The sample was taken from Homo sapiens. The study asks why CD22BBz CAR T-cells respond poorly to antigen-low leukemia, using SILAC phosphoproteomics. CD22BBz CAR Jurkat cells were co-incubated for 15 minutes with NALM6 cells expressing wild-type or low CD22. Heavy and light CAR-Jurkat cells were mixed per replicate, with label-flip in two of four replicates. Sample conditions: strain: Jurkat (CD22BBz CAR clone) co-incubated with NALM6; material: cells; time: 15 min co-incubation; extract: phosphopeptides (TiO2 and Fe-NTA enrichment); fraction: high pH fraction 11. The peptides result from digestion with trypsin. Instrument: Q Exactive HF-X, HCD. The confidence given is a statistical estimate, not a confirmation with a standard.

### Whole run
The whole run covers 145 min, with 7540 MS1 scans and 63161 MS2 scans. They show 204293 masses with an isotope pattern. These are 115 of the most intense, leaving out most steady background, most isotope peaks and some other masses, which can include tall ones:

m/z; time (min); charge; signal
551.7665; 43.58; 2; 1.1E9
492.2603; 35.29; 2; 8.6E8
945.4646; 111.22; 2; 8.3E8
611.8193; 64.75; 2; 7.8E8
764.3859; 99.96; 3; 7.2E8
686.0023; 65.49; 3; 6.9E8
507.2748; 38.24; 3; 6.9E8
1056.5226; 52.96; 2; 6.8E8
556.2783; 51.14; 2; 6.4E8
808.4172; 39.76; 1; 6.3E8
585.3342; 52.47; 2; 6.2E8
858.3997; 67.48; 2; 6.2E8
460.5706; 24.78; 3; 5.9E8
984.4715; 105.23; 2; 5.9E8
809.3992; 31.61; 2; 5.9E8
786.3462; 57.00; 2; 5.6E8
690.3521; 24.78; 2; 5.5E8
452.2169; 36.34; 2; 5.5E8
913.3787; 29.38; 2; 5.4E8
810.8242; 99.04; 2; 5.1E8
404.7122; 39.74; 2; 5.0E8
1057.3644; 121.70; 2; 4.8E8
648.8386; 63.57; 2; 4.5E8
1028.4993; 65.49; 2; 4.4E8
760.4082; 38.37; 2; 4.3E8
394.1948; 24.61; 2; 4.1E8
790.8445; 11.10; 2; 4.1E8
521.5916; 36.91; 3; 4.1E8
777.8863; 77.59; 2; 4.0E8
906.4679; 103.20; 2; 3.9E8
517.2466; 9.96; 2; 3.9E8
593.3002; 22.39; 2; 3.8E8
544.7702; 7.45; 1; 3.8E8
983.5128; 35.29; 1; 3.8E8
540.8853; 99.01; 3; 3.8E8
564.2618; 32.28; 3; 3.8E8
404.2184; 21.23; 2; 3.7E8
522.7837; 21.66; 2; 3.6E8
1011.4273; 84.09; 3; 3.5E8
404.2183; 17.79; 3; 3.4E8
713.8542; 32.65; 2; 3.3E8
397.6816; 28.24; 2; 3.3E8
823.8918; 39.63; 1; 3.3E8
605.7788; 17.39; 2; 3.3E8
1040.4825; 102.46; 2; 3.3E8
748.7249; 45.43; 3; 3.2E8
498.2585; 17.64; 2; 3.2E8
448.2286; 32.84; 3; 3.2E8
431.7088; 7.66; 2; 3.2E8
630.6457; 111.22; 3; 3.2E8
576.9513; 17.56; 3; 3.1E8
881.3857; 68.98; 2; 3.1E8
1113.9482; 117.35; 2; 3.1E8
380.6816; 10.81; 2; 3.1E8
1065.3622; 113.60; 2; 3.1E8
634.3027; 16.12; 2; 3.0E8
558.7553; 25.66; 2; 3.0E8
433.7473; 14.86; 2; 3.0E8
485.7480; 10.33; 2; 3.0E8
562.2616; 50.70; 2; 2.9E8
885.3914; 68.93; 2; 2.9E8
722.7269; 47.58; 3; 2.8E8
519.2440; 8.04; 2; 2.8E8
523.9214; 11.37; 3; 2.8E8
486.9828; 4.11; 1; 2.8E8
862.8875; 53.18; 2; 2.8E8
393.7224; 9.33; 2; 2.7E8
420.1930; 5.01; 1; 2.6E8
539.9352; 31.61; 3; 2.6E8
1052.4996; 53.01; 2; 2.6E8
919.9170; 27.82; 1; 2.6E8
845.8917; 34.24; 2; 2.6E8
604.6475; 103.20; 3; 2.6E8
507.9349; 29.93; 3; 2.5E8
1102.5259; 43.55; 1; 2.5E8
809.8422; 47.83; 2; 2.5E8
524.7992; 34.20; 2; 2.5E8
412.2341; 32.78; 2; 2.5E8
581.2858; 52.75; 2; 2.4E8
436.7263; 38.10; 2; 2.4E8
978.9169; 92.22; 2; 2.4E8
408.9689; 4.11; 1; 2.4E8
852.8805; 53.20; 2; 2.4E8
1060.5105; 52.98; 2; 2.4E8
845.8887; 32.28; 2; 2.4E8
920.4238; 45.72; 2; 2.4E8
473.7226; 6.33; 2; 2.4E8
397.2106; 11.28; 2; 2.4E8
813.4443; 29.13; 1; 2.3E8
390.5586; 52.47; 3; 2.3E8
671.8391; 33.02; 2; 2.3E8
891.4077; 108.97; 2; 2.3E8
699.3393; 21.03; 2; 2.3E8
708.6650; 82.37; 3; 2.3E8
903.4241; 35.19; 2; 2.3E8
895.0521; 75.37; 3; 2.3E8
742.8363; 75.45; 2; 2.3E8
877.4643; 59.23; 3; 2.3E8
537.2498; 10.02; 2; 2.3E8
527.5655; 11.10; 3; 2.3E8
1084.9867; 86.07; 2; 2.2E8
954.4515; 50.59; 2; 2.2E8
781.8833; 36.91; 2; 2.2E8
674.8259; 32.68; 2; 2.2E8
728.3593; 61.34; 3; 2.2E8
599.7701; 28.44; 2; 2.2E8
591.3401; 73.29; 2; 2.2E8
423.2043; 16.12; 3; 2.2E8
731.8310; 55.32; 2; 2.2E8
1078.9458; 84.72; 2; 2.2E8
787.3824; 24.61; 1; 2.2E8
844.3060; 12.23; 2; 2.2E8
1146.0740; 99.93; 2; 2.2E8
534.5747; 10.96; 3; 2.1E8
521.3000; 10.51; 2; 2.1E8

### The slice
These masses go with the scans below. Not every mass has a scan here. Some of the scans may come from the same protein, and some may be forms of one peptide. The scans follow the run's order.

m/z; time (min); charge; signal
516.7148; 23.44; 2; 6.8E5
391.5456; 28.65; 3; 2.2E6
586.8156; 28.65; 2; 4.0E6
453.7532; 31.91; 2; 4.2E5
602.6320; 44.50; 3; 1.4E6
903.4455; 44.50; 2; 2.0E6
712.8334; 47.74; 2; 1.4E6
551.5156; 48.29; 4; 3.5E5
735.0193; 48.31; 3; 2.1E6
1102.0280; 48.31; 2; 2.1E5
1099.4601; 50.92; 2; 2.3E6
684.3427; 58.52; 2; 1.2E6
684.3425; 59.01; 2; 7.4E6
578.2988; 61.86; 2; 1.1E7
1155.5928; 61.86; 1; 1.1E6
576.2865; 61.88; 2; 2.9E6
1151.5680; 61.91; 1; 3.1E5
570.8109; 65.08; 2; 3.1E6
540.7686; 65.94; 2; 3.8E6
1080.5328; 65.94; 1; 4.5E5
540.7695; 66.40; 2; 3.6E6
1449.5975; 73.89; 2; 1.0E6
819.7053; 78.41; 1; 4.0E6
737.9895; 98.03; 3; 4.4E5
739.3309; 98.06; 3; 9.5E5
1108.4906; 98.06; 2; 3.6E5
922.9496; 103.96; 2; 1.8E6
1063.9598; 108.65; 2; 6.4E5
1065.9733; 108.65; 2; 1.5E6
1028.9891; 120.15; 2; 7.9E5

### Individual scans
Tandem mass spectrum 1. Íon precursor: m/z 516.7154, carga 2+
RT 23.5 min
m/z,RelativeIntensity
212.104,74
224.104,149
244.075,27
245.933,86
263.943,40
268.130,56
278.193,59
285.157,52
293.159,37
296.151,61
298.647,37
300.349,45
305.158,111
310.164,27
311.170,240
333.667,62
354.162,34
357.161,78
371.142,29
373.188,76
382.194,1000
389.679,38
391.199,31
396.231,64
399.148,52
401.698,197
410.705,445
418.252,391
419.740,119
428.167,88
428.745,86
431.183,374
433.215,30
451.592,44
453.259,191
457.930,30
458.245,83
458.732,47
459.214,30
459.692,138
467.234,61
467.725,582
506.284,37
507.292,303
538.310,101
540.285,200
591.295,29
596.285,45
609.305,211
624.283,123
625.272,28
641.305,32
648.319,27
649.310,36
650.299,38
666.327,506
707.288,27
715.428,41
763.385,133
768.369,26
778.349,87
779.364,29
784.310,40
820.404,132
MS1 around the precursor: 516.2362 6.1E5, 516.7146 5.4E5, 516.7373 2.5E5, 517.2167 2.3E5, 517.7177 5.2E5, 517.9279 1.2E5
Putative peptide: S[+79.9663]PTC[+57.0215]PVC[+57.0215]K[+4.0251]
Probability: 99%
Other candidates: none in contention
Protein: Zinc finger protein 296 (ZNF296, Q8WUU4) (or a close relative)
Explained peaks:
m/z 268.130: b3-H3PO4
m/z 293.159: y2-H2O
m/z 311.170: y2
m/z 428.167: b4-H3PO4
m/z 433.215: y7++
m/z 467.725: precursor-H3PO4++
m/z 507.292: y4
m/z 624.283: b6-H3PO4
m/z 650.299: y5-NH3
m/z 768.369: y6
m/z 784.310: b7-H3PO4

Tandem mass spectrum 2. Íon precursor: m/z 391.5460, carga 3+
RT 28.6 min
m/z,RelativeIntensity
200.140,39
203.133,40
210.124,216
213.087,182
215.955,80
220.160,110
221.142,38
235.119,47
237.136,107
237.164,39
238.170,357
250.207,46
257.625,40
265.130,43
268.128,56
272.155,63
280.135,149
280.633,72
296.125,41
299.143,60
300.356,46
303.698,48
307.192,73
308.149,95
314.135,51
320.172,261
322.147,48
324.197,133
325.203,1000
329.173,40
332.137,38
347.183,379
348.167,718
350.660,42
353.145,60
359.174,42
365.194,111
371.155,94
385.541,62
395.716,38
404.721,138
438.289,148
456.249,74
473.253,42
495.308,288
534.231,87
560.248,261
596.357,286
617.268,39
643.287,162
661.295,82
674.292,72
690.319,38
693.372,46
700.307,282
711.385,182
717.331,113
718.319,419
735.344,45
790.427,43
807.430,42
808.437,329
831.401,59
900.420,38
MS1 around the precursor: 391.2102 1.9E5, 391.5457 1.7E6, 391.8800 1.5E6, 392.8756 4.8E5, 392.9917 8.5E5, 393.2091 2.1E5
Putative peptide: QVHPDTGISSK[+4.0251]
Probability: 99%
Other candidates: none in contention
Protein: Histone H2B type 3-B (H2BC26, Q8N257) (or a close relative)
Explained peaks:
m/z 200.140: a2
m/z 210.124: b2-H2O
m/z 213.087: int(PD)
m/z 220.160: y2-H2O
m/z 221.142: y2-NH3
m/z 235.119: int(HP)
m/z 237.136: int(VH)
m/z 238.170: y2
m/z 280.135: b5-H2O++
m/z 296.125: int(PDT-H2O)
m/z 307.192: y3-H2O
m/z 314.135: int(PDT)
m/z 325.203: y3
m/z 347.183: b3-H2O
m/z 348.167: b3-NH3
m/z 359.174: b7-H2O++
m/z 365.194: b3
m/z 371.155: int(PDTG)
m/z 385.541: precursor-H2O+++
m/z 395.716: y8-H2O++
m/z 404.721: y8++
m/z 438.289: y4
m/z 473.253: y9++
m/z 495.308: y5
m/z 560.248: b5-NH3
m/z 596.357: y6
m/z 661.295: b6-NH3
m/z 693.372: y7-H2O
m/z 711.385: y7
m/z 717.331: b7-H2O
m/z 718.319: b7-NH3
m/z 735.344: b7
m/z 790.427: y8-H2O
m/z 808.437: y8
m/z 831.401: b8-NH3

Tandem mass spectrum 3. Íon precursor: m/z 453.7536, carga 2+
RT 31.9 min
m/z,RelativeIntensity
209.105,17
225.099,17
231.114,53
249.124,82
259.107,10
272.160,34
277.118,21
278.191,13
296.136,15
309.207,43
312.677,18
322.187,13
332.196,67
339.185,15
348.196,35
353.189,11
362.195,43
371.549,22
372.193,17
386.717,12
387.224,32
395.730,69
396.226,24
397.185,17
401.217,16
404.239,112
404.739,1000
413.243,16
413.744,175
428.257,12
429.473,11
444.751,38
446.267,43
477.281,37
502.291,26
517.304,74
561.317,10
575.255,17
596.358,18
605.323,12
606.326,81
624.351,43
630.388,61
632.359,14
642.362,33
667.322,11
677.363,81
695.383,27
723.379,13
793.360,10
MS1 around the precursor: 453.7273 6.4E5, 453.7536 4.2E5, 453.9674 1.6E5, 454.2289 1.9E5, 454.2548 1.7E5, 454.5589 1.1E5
Putative peptide: EFLAHSAK[+4.0251]
Probability: 85%
Other candidates: none in contention
Protein: THO complex subunit 3 (THOC3, Q96J01)
Explained peaks:
m/z 249.124: a2
m/z 259.107: b2-H2O
m/z 277.118: b2
m/z 309.207: y3
m/z 372.193: b3-H2O
m/z 428.257: y4-H2O
m/z 444.751: precursor-H2O++
m/z 446.267: y4
m/z 517.304: y5
m/z 630.388: y6
m/z 667.322: b6-H2O

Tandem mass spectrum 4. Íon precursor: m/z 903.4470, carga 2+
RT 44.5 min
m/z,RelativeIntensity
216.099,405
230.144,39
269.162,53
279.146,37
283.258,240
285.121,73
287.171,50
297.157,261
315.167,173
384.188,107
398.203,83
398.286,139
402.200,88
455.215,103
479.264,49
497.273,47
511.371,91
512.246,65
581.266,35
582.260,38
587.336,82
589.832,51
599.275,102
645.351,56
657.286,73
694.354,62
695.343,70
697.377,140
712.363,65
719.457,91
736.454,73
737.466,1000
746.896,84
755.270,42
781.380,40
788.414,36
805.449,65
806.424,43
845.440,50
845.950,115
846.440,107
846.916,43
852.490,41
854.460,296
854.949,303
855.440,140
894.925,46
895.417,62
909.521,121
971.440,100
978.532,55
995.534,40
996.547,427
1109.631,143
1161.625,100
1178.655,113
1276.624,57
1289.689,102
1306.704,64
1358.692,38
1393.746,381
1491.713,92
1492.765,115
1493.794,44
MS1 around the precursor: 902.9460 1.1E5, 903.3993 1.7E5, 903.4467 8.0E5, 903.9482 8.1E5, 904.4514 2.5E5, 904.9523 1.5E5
Putative peptide: NTVSQS[+79.9663]ISGDPEIDK[+4.0251]K[+4.0251]
Probability: 99%
Other candidates: none in contention
Protein: Eukaryotic translation initiation factor 2A (EIF2A, Q9BY44)
Explained peaks:
m/z 216.099: b2
m/z 283.258: y2
m/z 287.171: a3
m/z 297.157: b3-H2O
m/z 315.167: b3
m/z 384.188: b4-H2O
m/z 398.286: y3
m/z 402.200: b4
m/z 455.215: int(DPEI)
m/z 511.371: y4
m/z 512.246: b5-H2O
m/z 587.336: int(PEIDK[+4.0251])
m/z 589.832: y11-H3PO4++
m/z 599.275: b6-H3PO4
m/z 697.377: y13-H3PO4++
m/z 712.363: b7-H3PO4
m/z 719.457: y6-H2O
m/z 737.466: y6
m/z 852.490: y7
m/z 854.460: precursor-H3PO4++
m/z 894.925: precursor-NH3++
m/z 909.521: y8
m/z 971.440: b10-H3PO4
m/z 978.532: y9-H2O
m/z 996.547: y9
m/z 1109.631: y10
m/z 1178.655: y11-H3PO4
m/z 1276.624: y11
m/z 1306.704: y12-H3PO4
m/z 1393.746: y13-H3PO4
m/z 1491.713: y13

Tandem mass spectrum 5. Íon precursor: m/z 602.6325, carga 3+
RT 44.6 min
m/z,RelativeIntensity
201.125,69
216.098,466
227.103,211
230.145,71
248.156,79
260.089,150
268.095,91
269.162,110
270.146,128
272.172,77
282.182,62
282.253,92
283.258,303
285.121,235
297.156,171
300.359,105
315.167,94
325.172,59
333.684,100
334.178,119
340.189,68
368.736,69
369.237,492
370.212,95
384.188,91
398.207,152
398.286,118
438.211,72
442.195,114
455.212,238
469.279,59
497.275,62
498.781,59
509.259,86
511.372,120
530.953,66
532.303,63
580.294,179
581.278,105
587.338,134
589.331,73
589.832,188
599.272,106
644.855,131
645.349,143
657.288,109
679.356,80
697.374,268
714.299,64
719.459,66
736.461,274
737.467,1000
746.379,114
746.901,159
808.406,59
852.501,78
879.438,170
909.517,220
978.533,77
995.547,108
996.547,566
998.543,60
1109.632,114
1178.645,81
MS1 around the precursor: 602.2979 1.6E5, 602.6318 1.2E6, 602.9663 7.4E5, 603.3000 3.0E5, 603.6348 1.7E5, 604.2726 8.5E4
The same neutral mass as scan 4, at another charge and at about the same time. Shared peaks include that scan's y2, y3, y4, y6, y7, y8, y9 and y10.
Putative peptide: NTVSQS[+79.9663]ISGDPEIDK[+4.0251]K[+4.0251]
Probability: 90%
Other candidates: NTVS[+79.9663]QSISGDPEIDK[+4.0251]K[+4.0251] (prob. 5%)
Too few site-determining ions to place the modification firmly.
Protein: Eukaryotic translation initiation factor 2A (EIF2A, Q9BY44)
Explained peaks (top candidate):
m/z 201.125: int(TV)
m/z 216.098: b2
m/z 227.103: int(PE)
m/z 248.156: int(DK[+4.0251])
m/z 260.089: int(SGD)
m/z 283.258: y2
m/z 297.156: b3-H2O
m/z 315.167: b3
m/z 340.189: int(PEI)
m/z 369.237: y6++
m/z 384.188: b4-H2O
m/z 398.286: y3
m/z 455.212: int(DPEI)
m/z 498.781: y9++
m/z 511.372: y4
m/z 587.338: int(PEIDK[+4.0251])
m/z 589.832: y11-H3PO4++
m/z 697.374: y13-H3PO4++
m/z 719.459: y6-H2O
m/z 737.467: y6
m/z 852.501: y7
m/z 909.517: y8
m/z 978.533: y9-H2O
m/z 996.547: y9
m/z 1109.632: y10
m/z 1178.645: y11-H3PO4

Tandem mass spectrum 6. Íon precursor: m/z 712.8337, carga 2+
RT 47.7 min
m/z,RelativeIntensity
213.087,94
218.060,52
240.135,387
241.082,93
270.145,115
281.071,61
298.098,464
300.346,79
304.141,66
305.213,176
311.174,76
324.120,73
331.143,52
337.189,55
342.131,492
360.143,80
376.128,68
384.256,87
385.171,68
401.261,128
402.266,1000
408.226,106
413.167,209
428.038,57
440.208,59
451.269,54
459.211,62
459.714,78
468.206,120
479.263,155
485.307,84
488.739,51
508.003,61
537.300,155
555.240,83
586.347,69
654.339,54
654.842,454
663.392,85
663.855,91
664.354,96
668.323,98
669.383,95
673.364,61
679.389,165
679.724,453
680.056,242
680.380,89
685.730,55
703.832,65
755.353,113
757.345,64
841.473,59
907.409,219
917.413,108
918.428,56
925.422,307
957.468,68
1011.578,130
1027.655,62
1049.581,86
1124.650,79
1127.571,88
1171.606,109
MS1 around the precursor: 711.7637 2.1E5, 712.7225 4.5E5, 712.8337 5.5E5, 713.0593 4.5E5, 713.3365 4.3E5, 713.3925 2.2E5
Putative peptide: HC[+57.0215]GLSLSST[+79.9663]PPGK[+4.0251]
Probability: 85%
Other candidates: HC[+57.0215]GLSLSS[+79.9663]TPPGK[+4.0251] (prob. 15%)
Too few site-determining ions to place the modification firmly.
Protein: Centromere protein U (CENPU, Q71F23)
Explained peaks (top candidate):
m/z 298.098: b2
m/z 305.213: y3
m/z 331.143: int(C[+57.0215]GL)
m/z 376.128: int(T[+79.9663]PP)
m/z 384.256: y4-H2O
m/z 402.266: y4
m/z 440.208: a4
m/z 468.206: b4
m/z 485.307: y5-H3PO4
m/z 555.240: b5
m/z 668.323: b6
m/z 703.832: precursor-H2O++
m/z 755.353: b7
m/z 757.345: y7
m/z 925.422: b9-H3PO4
m/z 957.468: y9
m/z 1127.571: y11

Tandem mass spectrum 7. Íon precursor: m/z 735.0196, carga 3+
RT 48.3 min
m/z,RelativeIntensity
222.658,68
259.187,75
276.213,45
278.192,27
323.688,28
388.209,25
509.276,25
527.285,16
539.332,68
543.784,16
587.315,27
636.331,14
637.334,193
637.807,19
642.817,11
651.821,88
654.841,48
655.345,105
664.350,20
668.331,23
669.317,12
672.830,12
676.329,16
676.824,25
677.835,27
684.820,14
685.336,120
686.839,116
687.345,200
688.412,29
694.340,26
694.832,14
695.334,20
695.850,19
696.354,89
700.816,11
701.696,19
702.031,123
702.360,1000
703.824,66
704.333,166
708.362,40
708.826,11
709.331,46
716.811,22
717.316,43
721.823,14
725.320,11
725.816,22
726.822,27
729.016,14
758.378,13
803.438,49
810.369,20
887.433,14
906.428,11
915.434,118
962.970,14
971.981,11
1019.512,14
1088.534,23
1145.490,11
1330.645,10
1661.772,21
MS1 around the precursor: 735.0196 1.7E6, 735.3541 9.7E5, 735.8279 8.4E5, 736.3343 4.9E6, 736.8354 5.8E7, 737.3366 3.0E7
Putative peptide: LR[+6.0201]PISDDSES[+79.9663]IEESDTR[+6.0201]R[+6.0201]
Probability: 98%
Other candidates: none in contention
Protein: Centromere protein U (CENPU, Q71F23)
Explained peaks:
m/z 222.658: y3++
m/z 259.187: b2-NH3
m/z 276.213: b2
m/z 278.192: b5-H2O++
m/z 323.688: y5++
m/z 388.209: y6++
m/z 509.276: y8++
m/z 543.784: y9-H3PO4++
m/z 651.821: y11-H3PO4++
m/z 688.412: b6
m/z 700.816: y11++
m/z 702.360: precursor-H3PO4+++
m/z 709.331: y12-H3PO4++
m/z 729.016: precursor-H2O+++
m/z 758.378: y6-NH3
m/z 803.438: b7
m/z 810.369: y14-H3PO4++
m/z 887.433: y7-NH3
m/z 915.434: y16-H3PO4++
m/z 962.970: b17-H3PO4++
m/z 1019.512: b9
m/z 1088.534: b10-H3PO4
m/z 1661.772: b15-H3PO4

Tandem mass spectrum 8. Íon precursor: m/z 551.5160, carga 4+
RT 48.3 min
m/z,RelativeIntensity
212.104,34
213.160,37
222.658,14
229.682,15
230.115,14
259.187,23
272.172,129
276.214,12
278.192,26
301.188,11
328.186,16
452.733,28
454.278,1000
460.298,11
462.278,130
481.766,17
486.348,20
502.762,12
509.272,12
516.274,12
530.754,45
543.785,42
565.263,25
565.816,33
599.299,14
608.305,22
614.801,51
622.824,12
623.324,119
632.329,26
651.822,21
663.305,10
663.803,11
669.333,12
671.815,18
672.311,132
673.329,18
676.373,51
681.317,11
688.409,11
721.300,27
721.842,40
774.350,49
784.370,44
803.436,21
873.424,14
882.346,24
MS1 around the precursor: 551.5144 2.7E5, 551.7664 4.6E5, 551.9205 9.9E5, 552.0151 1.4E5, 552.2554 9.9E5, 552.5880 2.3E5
Same neutral mass as scan 7, in a different charge state and at about the same time. The peaks in common include that scan's b2, b6, b7, y3++ and y8++.
Putative peptide: LR[+6.0201]PISDDSES[+79.9663]IEESDTR[+6.0201]R[+6.0201]
Probability: 85%
Other candidates: none in contention
Protein: Centromere protein U (CENPU, Q71F23)
Explained peaks:
m/z 222.658: y3++
m/z 259.187: b2-NH3
m/z 276.214: b2
m/z 278.192: b5-H2O++
m/z 452.733: y7++
m/z 486.348: b4
m/z 509.272: y8++
m/z 543.785: y9-H3PO4++
m/z 608.305: y10-H3PO4++
m/z 651.822: y11-H3PO4++
m/z 688.409: b6
m/z 803.436: b7

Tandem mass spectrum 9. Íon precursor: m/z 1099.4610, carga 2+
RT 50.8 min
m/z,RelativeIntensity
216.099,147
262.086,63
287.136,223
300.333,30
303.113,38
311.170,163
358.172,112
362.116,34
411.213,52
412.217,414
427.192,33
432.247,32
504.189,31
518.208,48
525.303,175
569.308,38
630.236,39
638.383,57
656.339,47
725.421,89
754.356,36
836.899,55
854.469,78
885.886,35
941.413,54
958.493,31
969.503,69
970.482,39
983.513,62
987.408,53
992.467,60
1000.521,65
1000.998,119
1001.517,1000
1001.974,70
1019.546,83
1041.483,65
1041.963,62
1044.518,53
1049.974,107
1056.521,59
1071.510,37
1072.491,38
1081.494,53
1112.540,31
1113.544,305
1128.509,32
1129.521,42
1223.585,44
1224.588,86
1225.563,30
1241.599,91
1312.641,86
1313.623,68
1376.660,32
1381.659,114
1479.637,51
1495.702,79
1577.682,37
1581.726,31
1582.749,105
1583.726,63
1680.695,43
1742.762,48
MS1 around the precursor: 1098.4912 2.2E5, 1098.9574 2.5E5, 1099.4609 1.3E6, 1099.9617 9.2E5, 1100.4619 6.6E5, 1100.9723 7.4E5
Putative peptide: unassigned

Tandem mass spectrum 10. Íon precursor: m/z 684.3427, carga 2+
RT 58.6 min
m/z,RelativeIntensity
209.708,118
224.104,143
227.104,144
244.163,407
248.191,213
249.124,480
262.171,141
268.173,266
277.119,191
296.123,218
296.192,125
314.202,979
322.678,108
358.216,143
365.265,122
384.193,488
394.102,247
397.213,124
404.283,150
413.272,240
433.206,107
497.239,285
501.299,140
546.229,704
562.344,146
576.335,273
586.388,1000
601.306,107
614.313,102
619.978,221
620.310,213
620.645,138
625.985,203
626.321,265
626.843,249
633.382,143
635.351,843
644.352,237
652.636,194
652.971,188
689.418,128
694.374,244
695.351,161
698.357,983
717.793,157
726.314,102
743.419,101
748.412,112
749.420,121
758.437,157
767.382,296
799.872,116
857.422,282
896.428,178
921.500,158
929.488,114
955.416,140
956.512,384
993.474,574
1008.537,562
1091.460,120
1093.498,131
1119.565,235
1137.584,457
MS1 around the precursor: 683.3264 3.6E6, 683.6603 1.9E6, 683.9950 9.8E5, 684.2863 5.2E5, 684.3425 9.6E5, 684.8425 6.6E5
Putative peptide: K[+4.0251]ESYS[+79.9663]IYVYK[+4.0251]
Probability: 90%
Other candidates: K[+4.0251]ES[+79.9663]YSIYVYK[+4.0251] (prob. 5%)
Too few site-determining ions to place the modification firmly.
Protein: Histone H2B type 3-B (H2BC26, Q8N257) (or a close relative)
Explained peaks (top candidate):
m/z 244.163: b2-H2O
m/z 262.171: b2
m/z 296.192: y2-H2O
m/z 314.202: y2
m/z 413.272: y3
m/z 576.335: y4
m/z 635.351: precursor-H3PO4++
m/z 689.418: y5
m/z 694.374: b6-H3PO4
m/z 758.437: y6-H3PO4
m/z 921.500: y7-H3PO4
m/z 955.416: b7
m/z 956.512: b8-H3PO4
m/z 1008.537: y8-H3PO4
m/z 1119.565: b9-H3PO4
m/z 1137.584: y9-H3PO4

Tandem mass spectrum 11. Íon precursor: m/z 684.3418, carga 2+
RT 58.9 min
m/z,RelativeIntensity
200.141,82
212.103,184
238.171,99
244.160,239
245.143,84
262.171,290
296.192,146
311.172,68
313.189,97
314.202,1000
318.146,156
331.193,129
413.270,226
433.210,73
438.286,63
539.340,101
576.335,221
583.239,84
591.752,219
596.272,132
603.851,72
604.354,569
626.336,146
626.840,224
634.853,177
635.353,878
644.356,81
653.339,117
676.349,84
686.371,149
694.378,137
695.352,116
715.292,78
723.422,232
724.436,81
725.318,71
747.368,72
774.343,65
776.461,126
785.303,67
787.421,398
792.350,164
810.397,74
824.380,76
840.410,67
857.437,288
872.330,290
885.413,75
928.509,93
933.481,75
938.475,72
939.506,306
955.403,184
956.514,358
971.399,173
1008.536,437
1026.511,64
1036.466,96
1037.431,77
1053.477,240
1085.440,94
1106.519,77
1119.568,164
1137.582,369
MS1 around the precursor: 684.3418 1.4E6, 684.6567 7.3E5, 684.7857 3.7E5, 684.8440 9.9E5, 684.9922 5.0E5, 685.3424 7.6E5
Same precursor as scan 10 and at about the same time. A modification may sit on another residue here, which would move the fragments between the two sites. Recurring here: scan 10's b2, b7, y2, y3 and y4.
Putative peptide: K[+4.0251]ES[+79.9663]YSIYVYK[+4.0251]
Probability: 99%
Other candidates: none in contention
Protein: Histone H2B type 3-B (H2BC26, Q8N257) (or a close relative)
Explained peaks:
m/z 244.160: b2-H2O
m/z 245.143: b2-NH3
m/z 262.171: b2
m/z 296.192: y2-H2O
m/z 314.202: y2
m/z 331.193: b3-H3PO4
m/z 413.270: y3
m/z 576.335: y4
m/z 635.353: precursor-H3PO4++
m/z 694.378: b6-H3PO4
m/z 774.343: b6-H2O
m/z 776.461: y6
m/z 792.350: b6
m/z 857.437: b7-H3PO4
m/z 939.506: y7
m/z 955.403: b7
m/z 956.514: b8-H3PO4
m/z 1008.536: y8-H3PO4
m/z 1036.466: b8-H2O
m/z 1106.519: y8
m/z 1119.568: b9-H3PO4
m/z 1137.582: y9-H3PO4

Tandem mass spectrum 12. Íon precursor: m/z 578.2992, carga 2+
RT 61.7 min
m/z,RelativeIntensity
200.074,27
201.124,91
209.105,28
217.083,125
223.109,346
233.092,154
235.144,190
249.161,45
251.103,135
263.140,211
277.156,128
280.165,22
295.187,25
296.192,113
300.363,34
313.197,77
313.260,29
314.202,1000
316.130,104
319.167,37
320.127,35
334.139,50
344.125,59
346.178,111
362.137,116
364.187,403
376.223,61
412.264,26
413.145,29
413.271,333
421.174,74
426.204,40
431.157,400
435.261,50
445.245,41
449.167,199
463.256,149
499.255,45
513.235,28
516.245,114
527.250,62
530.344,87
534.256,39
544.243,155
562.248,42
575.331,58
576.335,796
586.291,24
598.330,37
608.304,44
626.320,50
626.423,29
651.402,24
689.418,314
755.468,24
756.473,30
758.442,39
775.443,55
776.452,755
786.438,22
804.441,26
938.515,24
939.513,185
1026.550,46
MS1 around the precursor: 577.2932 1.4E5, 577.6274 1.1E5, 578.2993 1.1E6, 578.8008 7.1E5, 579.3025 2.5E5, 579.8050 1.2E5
Compared with scan 11, the neutral mass is about 212.09 Da lighter. Recurring here: that scan's y2, y3, y4, y6 and y7.
Putative peptide: ESYSIYVYK[+4.0251]
Probability: 99%
Other candidates: none in contention
Protein: Histone H2B type 3-B (H2BC26, Q8N257) (or a close relative)
Explained peaks:
m/z 201.124: int(SI)
m/z 217.083: b2
m/z 223.109: int(SY-CO)
m/z 233.092: int(SY-H2O)
m/z 235.144: int(YV-CO)
m/z 249.161: int(IY-CO)
m/z 251.103: int(SY)
m/z 263.140: int(YV)
m/z 277.156: int(IY)
m/z 296.192: y2-H2O
m/z 314.202: y2
m/z 346.178: int(YSI-H2O)
m/z 362.137: b3-H2O
m/z 364.187: int(YSI)
m/z 376.223: int(IYV)
m/z 413.271: y3
m/z 426.204: int(YVY)
m/z 449.167: b4-H2O
m/z 463.256: int(SIYV)
m/z 527.250: int(YSIY)
m/z 562.248: b5-H2O
m/z 576.335: y4
m/z 689.418: y5
m/z 758.442: y6-H2O
m/z 776.452: y6
m/z 939.513: y7
m/z 1026.550: y8

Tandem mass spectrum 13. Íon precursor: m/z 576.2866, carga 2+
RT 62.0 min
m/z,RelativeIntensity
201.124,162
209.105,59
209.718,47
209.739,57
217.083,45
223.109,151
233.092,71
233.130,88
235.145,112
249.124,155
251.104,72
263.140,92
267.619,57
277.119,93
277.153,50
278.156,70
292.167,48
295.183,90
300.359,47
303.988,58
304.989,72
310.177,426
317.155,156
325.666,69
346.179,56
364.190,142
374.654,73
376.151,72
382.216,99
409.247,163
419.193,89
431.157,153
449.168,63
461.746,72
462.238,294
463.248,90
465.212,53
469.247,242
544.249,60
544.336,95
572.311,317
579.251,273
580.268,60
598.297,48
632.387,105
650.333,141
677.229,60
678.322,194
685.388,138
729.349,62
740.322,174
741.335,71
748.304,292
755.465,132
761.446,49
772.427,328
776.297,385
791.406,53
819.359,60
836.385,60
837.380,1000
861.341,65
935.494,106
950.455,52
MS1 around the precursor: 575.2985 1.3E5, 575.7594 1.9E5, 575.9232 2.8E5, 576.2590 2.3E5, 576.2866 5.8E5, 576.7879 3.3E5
Compared with scan 12, the neutral mass is about 4.03 Da lighter. Shared peaks include that scan's b2. Shifted by that mass: scan 12's y2 to 310.177, y3 to 409.247, y4 to 572.311, y5 to 685.388, y6 to 772.427.
Putative peptide: ESYSIYVYK
Probability: 99%
Other candidates: none in contention
Protein: Histone H2B type 3-B (H2BC26, Q8N257) (or a close relative)
Explained peaks:
m/z 217.083: b2
m/z 292.167: y2-H2O
m/z 310.177: y2
m/z 409.247: y3
m/z 449.168: b4-H2O
m/z 572.311: y4
m/z 580.268: b5
m/z 685.388: y5
m/z 772.427: y6
m/z 935.494: y7

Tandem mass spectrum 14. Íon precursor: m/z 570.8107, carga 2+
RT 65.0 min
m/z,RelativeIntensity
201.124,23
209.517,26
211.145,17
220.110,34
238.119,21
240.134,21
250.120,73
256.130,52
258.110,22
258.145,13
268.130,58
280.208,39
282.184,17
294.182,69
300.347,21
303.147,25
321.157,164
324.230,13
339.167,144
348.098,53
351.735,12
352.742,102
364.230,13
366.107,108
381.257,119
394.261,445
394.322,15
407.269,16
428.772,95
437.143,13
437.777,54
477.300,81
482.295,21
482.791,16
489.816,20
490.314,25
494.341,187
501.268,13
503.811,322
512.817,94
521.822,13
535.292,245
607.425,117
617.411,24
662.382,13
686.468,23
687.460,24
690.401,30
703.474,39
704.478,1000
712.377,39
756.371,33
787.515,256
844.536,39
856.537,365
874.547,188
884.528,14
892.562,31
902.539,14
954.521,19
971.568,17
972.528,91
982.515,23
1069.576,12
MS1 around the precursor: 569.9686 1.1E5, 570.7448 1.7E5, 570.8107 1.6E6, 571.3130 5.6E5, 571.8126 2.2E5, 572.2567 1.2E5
Putative peptide: APST[+79.9663]PLLTVR[+6.0201]
Probability: 99%
Other candidates: none in contention
Protein: Eukaryotic translation initiation factor 2A (EIF2A, Q9BY44)
Explained peaks:
m/z 201.124: int(TV)
m/z 211.145: int(PL)
m/z 238.119: b3-H2O
m/z 256.130: b3
m/z 280.208: y2
m/z 324.230: int(PLL)
m/z 339.167: b4-H3PO4
m/z 348.098: int(PST[+79.9663]-H2O)
m/z 352.742: y6++
m/z 364.230: y3-NH3
m/z 366.107: int(PST[+79.9663])
m/z 381.257: y3
m/z 394.261: y7-H3PO4++
m/z 437.143: b4
m/z 437.777: y8-H3PO4++
m/z 494.341: y4
m/z 521.822: precursor-H3PO4++
m/z 535.292: y9++
m/z 607.425: y5
m/z 686.468: y6-H2O
m/z 704.478: y6
m/z 787.515: y7-H3PO4
m/z 874.547: y8-H3PO4
m/z 954.521: y8-H2O
m/z 972.528: y8
m/z 1069.576: y9

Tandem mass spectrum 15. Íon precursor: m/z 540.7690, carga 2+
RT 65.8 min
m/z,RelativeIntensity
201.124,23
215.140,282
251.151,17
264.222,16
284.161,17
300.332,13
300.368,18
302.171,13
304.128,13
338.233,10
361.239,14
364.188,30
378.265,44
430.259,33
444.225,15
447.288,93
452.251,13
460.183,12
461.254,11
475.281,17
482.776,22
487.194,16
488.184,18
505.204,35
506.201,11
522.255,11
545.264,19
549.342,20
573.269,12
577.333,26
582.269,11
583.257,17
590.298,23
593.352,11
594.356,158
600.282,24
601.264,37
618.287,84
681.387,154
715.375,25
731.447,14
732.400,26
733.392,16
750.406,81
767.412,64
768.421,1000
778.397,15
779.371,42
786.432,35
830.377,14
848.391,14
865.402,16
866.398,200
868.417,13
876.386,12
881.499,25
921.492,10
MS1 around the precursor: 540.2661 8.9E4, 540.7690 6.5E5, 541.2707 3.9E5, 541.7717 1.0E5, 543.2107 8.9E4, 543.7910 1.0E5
Putative peptide: TLSSFS[+79.9663]NLK[+4.0251]
Probability: 99%
Other candidates: none in contention
Protein: Zinc finger protein 296 (ZNF296, Q8WUU4)
Explained peaks:
m/z 201.124: int(LS)
m/z 215.140: b2
m/z 264.222: y2
m/z 284.161: b3-H2O
m/z 302.171: b3
m/z 361.239: y3-NH3
m/z 378.265: y3
m/z 447.288: y4-H3PO4
m/z 545.264: y4
m/z 594.356: y5-H3PO4
m/z 681.387: y6-H3PO4
m/z 768.421: y7-H3PO4
m/z 779.371: y6
m/z 848.391: y7-H2O
m/z 866.398: y7
m/z 881.499: y8-H3PO4

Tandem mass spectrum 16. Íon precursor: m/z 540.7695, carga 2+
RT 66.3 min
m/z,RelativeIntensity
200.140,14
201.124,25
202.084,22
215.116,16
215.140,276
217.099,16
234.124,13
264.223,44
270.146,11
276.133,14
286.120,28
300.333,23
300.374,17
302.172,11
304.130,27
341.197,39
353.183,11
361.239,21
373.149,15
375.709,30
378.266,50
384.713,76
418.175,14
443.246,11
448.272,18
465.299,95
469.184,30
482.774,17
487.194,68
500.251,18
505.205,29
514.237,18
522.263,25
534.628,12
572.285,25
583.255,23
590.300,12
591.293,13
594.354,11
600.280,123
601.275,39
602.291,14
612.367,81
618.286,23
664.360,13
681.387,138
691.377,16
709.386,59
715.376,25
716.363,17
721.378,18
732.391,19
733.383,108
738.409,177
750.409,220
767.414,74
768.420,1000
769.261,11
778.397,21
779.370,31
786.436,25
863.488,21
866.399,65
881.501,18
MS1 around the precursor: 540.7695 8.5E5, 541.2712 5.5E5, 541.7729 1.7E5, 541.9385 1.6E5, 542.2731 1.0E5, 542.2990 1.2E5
The same precursor as scan 15 and at about the same time. A modification may sit on another residue here, which would move the fragments between the two sites. The peaks in common include that scan's b2, b3, y2, y3, y6 and y7.
Putative peptide: TLSS[+79.9663]FSNLK[+4.0251]
Probability: 99%
Other candidates: none in contention
Protein: Zinc finger protein 296 (ZNF296, Q8WUU4)
Explained peaks:
m/z 201.124: int(LS)
m/z 202.084: int(SN)
m/z 215.140: b2
m/z 264.223: y2
m/z 302.172: b3
m/z 341.197: y6-H3PO4++
m/z 361.239: y3-NH3
m/z 378.266: y3
m/z 384.713: y7-H3PO4++
m/z 448.272: y4-NH3
m/z 465.299: y4
m/z 594.354: y5-H2O
m/z 612.367: y5
m/z 681.387: y6-H3PO4
m/z 768.420: y7-H3PO4
m/z 779.370: y6
m/z 866.399: y7
m/z 881.501: y8-H3PO4

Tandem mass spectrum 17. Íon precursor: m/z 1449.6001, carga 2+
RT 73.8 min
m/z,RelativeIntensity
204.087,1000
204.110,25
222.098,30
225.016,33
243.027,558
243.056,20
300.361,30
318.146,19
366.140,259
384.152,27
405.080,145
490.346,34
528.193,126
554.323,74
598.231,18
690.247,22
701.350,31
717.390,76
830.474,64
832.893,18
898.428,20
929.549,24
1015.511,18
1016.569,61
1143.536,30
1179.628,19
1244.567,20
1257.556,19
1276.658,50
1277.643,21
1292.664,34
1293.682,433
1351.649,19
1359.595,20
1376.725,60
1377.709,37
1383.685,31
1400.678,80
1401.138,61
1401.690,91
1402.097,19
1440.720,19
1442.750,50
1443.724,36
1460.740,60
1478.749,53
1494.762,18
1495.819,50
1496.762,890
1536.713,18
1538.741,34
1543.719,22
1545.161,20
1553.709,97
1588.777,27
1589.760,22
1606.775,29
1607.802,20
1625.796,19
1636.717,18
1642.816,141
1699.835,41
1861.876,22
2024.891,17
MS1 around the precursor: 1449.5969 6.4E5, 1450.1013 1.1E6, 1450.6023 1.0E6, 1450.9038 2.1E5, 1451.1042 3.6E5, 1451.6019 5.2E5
Putative peptide: STFVQSPADAC[+57.0215]T[+79.9663]PPDTSSASEDEGSLR[+6.0201]
Probability: 45%
Other candidates: S[+79.9663]TFVQSPADAC[+57.0215]TPPDTSSASEDEGSLR[+6.0201] (prob. 10%); STFVQS[+79.9663]PADAC[+57.0215]TPPDTSSASEDEGSLR[+6.0201] (prob. 5%)
Too few site-determining ions to place the modification firmly.
Protein: Disco-interacting protein 2 homolog B (DIP2B, Q9P265), if the peptide is right
Explained peaks (top candidate):
m/z 318.146: b3-H2O
m/z 898.428: y8
m/z 1143.536: y11
m/z 1244.567: y12
m/z 1359.595: y13
m/z 1553.709: y15
m/z 1636.717: y16-H3PO4

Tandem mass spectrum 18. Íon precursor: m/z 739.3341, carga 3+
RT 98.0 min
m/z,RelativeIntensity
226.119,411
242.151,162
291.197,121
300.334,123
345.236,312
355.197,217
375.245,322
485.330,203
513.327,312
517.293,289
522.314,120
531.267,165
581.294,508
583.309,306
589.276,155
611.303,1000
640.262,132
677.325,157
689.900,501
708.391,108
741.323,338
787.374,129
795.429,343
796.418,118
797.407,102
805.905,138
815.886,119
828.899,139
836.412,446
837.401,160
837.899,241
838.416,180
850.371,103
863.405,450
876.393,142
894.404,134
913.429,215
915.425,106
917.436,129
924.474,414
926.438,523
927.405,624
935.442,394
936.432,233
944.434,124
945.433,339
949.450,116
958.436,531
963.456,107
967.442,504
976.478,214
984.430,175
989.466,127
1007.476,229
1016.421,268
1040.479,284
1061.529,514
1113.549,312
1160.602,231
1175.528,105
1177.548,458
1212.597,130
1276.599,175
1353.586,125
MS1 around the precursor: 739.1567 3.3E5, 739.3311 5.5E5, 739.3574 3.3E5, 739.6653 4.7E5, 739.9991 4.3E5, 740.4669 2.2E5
Putative peptide: AIGSDTS[+79.9663]DIVHIWC[+57.0215]PEGM[+15.9949]K[+4.0251]
Probability: 90%
Other candidates: AIGSDT[+79.9663]SDIVHIWC[+57.0215]PEGM[+15.9949]K[+4.0251] (prob. 5%)
Too few site-determining ions to place the modification firmly.
Protein: Centromere protein U (CENPU, Q71F23)
Explained peaks (top candidate):
m/z 242.151: b3
m/z 291.197: y3-CH4SO
m/z 355.197: y3
m/z 517.293: y5-CH4SO
m/z 581.294: y5
m/z 589.276: y9++
m/z 677.325: y6-CH4SO
m/z 741.323: y6
m/z 787.374: y13-H3PO4++
m/z 837.899: y14-H3PO4++
m/z 863.405: y7-CH4SO
m/z 927.405: y7
m/z 967.442: y17-H3PO4++
m/z 984.430: b18-H3PO4++
m/z 1016.421: y17++
m/z 1040.479: y8
m/z 1113.549: y9-CH4SO
m/z 1177.548: y9
m/z 1276.599: y10

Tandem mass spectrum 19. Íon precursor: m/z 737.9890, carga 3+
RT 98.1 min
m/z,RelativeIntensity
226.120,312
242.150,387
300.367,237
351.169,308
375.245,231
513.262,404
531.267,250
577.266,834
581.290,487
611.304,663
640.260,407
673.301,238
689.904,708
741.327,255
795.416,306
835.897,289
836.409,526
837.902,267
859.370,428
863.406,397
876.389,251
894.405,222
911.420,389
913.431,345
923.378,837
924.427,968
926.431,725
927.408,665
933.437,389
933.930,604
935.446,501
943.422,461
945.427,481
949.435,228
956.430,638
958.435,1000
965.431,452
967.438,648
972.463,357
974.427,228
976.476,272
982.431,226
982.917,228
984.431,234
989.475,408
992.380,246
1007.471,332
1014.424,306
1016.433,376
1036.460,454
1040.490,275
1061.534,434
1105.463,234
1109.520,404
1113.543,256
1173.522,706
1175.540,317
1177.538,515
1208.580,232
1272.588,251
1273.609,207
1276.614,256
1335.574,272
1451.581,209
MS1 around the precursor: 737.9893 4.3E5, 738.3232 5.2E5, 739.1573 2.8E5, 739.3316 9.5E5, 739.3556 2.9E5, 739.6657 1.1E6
Relative to scan 18, this peptide measures about 4.04 Da lighter. Recurring here: that scan's b3. Moved by the same mass: that scan's y3 to 351.169, y5 to 577.266, y7 to 923.378, y8 to 1036.460, y9 to 1173.522.
Putative peptide: AIGSDTS[+79.9663]DIVHIWC[+57.0215]PEGM[+15.9949]K
Probability: 55%
Other candidates: AIGSDT[+79.9663]SDIVHIWC[+57.0215]PEGM[+15.9949]K (prob. 40%)
Too few site-determining ions to place the modification firmly.
Protein: Centromere protein U (CENPU, Q71F23)
Explained peaks (top candidate):
m/z 242.150: b3
m/z 351.169: y3
m/z 577.266: y5
m/z 673.301: y6-CH4SO
m/z 923.378: y7
m/z 965.431: y17-H3PO4++
m/z 972.463: y8-CH4SO
m/z 984.431: b18-H3PO4++
m/z 1014.424: y17++
m/z 1036.460: y8
m/z 1109.520: y9-CH4SO
m/z 1173.522: y9
m/z 1272.588: y10

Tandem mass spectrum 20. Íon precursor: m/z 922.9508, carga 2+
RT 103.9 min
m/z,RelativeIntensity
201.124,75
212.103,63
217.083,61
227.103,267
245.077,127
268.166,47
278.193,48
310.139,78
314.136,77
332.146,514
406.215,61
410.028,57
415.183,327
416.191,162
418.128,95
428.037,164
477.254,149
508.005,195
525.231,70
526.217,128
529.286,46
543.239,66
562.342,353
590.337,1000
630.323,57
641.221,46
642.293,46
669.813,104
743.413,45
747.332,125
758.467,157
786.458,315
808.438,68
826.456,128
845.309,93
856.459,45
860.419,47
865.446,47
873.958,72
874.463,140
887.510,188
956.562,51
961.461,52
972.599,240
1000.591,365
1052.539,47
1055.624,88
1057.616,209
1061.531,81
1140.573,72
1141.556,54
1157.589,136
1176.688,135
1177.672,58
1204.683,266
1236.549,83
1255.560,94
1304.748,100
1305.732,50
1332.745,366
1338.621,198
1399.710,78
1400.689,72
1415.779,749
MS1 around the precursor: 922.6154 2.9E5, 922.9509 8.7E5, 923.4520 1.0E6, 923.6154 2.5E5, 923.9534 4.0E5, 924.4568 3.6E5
Putative peptide: R[+6.0201]NEALPVTLGFQT[+79.9663]PES
Probability: 99%
Other candidates: none in contention
Protein: Cytoskeleton-associated protein 2-like (CKAP2L, Q8IYA6)
Explained peaks:
m/z 201.124: int(VT)
m/z 217.083: y2-H2O
m/z 227.103: int(PE)
m/z 314.136: y3-H2O
m/z 332.146: y3
m/z 406.215: b3
m/z 415.183: y4-H3PO4
m/z 477.254: b4
m/z 543.239: y5-H3PO4
m/z 562.342: a5
m/z 590.337: b5
m/z 641.221: y5
m/z 747.332: y7-H3PO4
m/z 758.467: a7
m/z 786.458: b7
m/z 845.309: y7
m/z 860.419: y8-H3PO4
m/z 873.958: precursor-H3PO4++
m/z 874.463: precursor-H3PO4++ isotope
m/z 887.510: b8
m/z 961.461: y9-H3PO4
m/z 972.599: a9
m/z 1000.591: b9
m/z 1057.616: b10
m/z 1157.589: y11-H3PO4
m/z 1176.688: a11
m/z 1204.683: b11
m/z 1255.560: y11
m/z 1304.748: a12
m/z 1332.745: b12
m/z 1415.779: b13-H3PO4

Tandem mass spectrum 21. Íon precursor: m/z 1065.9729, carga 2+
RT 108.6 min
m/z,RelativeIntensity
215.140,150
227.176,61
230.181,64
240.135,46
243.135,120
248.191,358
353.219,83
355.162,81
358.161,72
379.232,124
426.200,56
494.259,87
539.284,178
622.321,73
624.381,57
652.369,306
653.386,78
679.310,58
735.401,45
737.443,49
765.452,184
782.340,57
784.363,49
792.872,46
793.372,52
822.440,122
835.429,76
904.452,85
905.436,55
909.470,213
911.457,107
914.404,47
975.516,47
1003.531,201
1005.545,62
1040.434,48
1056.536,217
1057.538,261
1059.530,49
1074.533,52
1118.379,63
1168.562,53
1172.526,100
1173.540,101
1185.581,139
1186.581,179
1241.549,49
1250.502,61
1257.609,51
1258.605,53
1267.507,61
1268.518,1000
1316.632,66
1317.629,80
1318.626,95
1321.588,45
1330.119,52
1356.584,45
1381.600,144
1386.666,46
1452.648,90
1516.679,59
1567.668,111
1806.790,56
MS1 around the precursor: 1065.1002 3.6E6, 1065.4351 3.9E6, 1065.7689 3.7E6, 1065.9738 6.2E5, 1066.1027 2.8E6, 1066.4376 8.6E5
Putative peptide: ILGS[+79.9663]LDALPMEEEEEEDK[+4.0251]
Probability: 90%
Other candidates: none in contention
Protein: Cell division cycle-associated protein 7 (CDCA7, Q9BWT1)
Explained peaks:
m/z 227.176: b2
m/z 353.219: b4-H3PO4
m/z 652.369: b7-H3PO4
m/z 679.310: b6
m/z 765.452: b8-H3PO4
m/z 782.340: y6
m/z 1040.434: y8
m/z 1250.502: y10-H2O
m/z 1268.518: y10
m/z 1381.600: y11
m/z 1452.648: y12
m/z 1567.668: y13
m/z 1806.790: y16-H3PO4

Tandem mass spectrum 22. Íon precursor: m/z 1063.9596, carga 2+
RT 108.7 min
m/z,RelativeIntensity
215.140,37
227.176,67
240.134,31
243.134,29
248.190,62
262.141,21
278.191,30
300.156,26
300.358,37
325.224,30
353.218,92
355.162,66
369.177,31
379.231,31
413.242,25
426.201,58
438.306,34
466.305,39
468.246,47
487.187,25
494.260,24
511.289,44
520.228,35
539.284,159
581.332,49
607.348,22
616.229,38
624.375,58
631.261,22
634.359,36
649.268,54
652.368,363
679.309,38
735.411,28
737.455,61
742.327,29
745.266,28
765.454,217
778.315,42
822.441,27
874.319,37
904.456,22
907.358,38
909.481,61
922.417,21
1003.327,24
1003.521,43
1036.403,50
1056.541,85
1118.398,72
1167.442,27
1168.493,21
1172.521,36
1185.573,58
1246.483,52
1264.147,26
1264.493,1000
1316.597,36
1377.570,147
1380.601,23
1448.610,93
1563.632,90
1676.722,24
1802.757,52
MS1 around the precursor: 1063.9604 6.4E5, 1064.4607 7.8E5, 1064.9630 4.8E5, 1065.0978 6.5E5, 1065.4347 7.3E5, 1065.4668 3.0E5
Against scan 21, this peptide measures about 4.03 Da lighter. Shared peaks include that scan's b2 and b6. Shifted by that mass: that scan's y6 to 778.315, y8 to 1036.403, y10 to 1264.493, y11 to 1377.570, y12 to 1448.610.
Putative peptide: ILGS[+79.9663]LDALPMEEEEEEDK
Probability: 99%
Other candidates: none in contention
Protein: Cell division cycle-associated protein 7 (CDCA7, Q9BWT1)
Explained peaks:
m/z 227.176: b2
m/z 262.141: y2
m/z 300.156: int(LDA)
m/z 353.218: b4-H3PO4
m/z 413.242: int(LDAL)
m/z 466.305: b5-H3PO4
m/z 487.187: int(PMEE)
m/z 520.228: y4
m/z 581.332: b6-H3PO4
m/z 616.229: int(PMEEE)
m/z 631.261: y5-H2O
m/z 649.268: y5
m/z 652.368: b7-H3PO4
m/z 679.309: b6
m/z 765.454: b8-H3PO4
m/z 778.315: y6
m/z 907.358: y7
m/z 1036.403: y8
m/z 1167.442: y9
m/z 1246.483: y10-H2O
m/z 1264.493: y10
m/z 1377.570: y11
m/z 1448.610: y12
m/z 1563.632: y13
m/z 1676.722: y14
m/z 1802.757: y16-H3PO4

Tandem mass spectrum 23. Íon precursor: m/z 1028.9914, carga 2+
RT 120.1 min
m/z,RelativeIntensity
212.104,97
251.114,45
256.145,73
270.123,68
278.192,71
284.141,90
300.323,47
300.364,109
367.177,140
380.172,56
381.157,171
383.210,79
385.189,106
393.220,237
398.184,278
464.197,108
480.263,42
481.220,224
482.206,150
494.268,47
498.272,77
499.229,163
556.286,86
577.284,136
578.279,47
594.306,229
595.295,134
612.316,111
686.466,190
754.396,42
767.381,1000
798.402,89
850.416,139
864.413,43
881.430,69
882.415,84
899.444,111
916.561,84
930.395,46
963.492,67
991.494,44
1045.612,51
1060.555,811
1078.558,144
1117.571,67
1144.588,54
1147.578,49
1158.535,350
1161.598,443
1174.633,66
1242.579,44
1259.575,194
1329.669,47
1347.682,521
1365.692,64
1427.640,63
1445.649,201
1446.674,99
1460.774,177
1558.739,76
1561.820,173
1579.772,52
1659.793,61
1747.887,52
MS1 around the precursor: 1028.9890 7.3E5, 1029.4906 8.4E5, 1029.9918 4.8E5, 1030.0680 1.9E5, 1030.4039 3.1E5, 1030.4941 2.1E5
Putative peptide: NPWTLWTPLT[+79.9663]PNYPDR[+6.0201]
Probability: 99%
Other candidates: none in contention
Protein: Zinc finger protein 296 (ZNF296, Q8WUU4)
Explained peaks:
m/z 212.104: b2
m/z 256.145: int(PW-CO)
m/z 284.141: int(PW)
m/z 367.177: int(PWT-H2O)
m/z 380.172: b3-H2O
m/z 381.157: b3-NH3
m/z 385.189: int(PWT)
m/z 393.220: y3
m/z 398.184: b3
m/z 481.220: b4-H2O
m/z 482.206: b4-NH3
m/z 498.272: int(PWTL)
m/z 499.229: b4
m/z 556.286: y4
m/z 594.306: b5-H2O
m/z 595.295: b5-NH3
m/z 612.316: b5
m/z 767.381: y6
m/z 798.402: b6
m/z 850.416: y7-H3PO4
m/z 881.430: b7-H2O
m/z 882.415: b7-NH3
m/z 899.444: b7
m/z 930.395: y7-H2O
m/z 963.492: y8-H3PO4
m/z 1060.555: y9-H3PO4
m/z 1158.535: y9
m/z 1161.598: y10-H3PO4
m/z 1259.575: y10
m/z 1347.682: y11-H3PO4
m/z 1427.640: y11-H2O
m/z 1445.649: y11
m/z 1460.774: y12-H3PO4
m/z 1558.739: y12
m/z 1561.820: y13-H3PO4
m/z 1659.793: y13
m/z 1747.887: y14-H3PO4

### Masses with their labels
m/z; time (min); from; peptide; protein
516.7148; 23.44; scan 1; S[+79.9663]PTC[+57.0215]PVC[+57.0215]K[+4.0251]; ZNF296 (or a close relative)
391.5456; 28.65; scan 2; QVHPDTGISSK[+4.0251]; H2BC26 (or a close relative)
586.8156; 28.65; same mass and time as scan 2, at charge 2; QVHPDTGISSK[+4.0251]; H2BC26 (or a close relative)
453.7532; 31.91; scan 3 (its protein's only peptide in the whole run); EFLAHSAK[+4.0251]; THOC3 (rests on one peptide)
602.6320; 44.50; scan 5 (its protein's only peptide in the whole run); NTVSQS[+79.9663]ISGDPEIDK[+4.0251]K[+4.0251] (site uncertain); EIF2A (rests on one peptide)
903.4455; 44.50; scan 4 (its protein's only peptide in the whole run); NTVSQS[+79.9663]ISGDPEIDK[+4.0251]K[+4.0251]; EIF2A (rests on one peptide)
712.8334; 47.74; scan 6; HC[+57.0215]GLSLSST[+79.9663]PPGK[+4.0251] (site uncertain); CENPU
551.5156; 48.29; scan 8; LR[+6.0201]PISDDSES[+79.9663]IEESDTR[+6.0201]R[+6.0201]; CENPU
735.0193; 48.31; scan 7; LR[+6.0201]PISDDSES[+79.9663]IEESDTR[+6.0201]R[+6.0201]; CENPU
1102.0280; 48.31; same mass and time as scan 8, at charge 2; LR[+6.0201]PISDDSES[+79.9663]IEESDTR[+6.0201]R[+6.0201]; CENPU
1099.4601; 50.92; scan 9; not assigned; -
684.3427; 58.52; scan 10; K[+4.0251]ESYS[+79.9663]IYVYK[+4.0251] (site uncertain); H2BC26 (or a close relative)
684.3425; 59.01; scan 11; K[+4.0251]ES[+79.9663]YSIYVYK[+4.0251]; H2BC26 (or a close relative)
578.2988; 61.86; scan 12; ESYSIYVYK[+4.0251]; H2BC26 (or a close relative)
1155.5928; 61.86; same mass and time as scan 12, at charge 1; ESYSIYVYK[+4.0251]; H2BC26 (or a close relative)
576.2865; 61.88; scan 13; ESYSIYVYK; H2BC26 (or a close relative)
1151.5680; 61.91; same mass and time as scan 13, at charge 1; ESYSIYVYK; H2BC26 (or a close relative)
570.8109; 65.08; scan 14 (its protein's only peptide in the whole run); APST[+79.9663]PLLTVR[+6.0201]; EIF2A (rests on one peptide)
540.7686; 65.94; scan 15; TLSSFS[+79.9663]NLK[+4.0251]; ZNF296
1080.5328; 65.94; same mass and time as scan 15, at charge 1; TLSSFS[+79.9663]NLK[+4.0251]; ZNF296
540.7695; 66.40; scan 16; TLSS[+79.9663]FSNLK[+4.0251]; ZNF296
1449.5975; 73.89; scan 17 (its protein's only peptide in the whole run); STFVQSPADAC[+57.0215]T[+79.9663]PPDTSSASEDEGSLR[+6.0201] (only a guess); DIP2B, if the peptide is right (rests on one peptide)
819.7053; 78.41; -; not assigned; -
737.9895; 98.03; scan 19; AIGSDTS[+79.9663]DIVHIWC[+57.0215]PEGM[+15.9949]K (site uncertain); CENPU
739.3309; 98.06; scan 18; AIGSDTS[+79.9663]DIVHIWC[+57.0215]PEGM[+15.9949]K[+4.0251] (site uncertain); CENPU
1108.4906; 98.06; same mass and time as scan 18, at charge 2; AIGSDTS[+79.9663]DIVHIWC[+57.0215]PEGM[+15.9949]K[+4.0251] (site uncertain); CENPU
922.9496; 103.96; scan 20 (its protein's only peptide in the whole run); R[+6.0201]NEALPVTLGFQT[+79.9663]PES; CKAP2L (rests on one peptide)
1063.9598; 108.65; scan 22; ILGS[+79.9663]LDALPMEEEEEEDK; CDCA7
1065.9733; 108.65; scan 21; ILGS[+79.9663]LDALPMEEEEEEDK[+4.0251]; CDCA7
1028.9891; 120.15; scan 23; NPWTLWTPLT[+79.9663]PNYPDR[+6.0201]; ZNF296

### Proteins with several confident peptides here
- Scans 1, 15, 16 and 23: 3 peptides of Zinc finger protein 296 (ZNF296, Q8WUU4). These scans cover residues 86-101, 230-237 and 239-247 of its 475 residues. 1 of the peptides could also come from a close relative.
- Scans 2, 10, 11, 12 and 13: 3 peptides of Histone H2B type 3-B (H2BC26, Q8N257). These scans cover residues 35-44 and 48-58 of its 126 residues. Each could also come from a close relative.
- Scans 4, 5 and 14: 2 peptides of Eukaryotic translation initiation factor 2A (EIF2A, Q9BY44). These scans cover residues 2-11 and 521-536 of its 585 residues.
- Scans 6, 7, 8, 18 and 19: 3 peptides of Centromere protein U (CENPU, Q71F23). These scans cover residues 90-102, 132-149 and 226-244 of its 418 residues.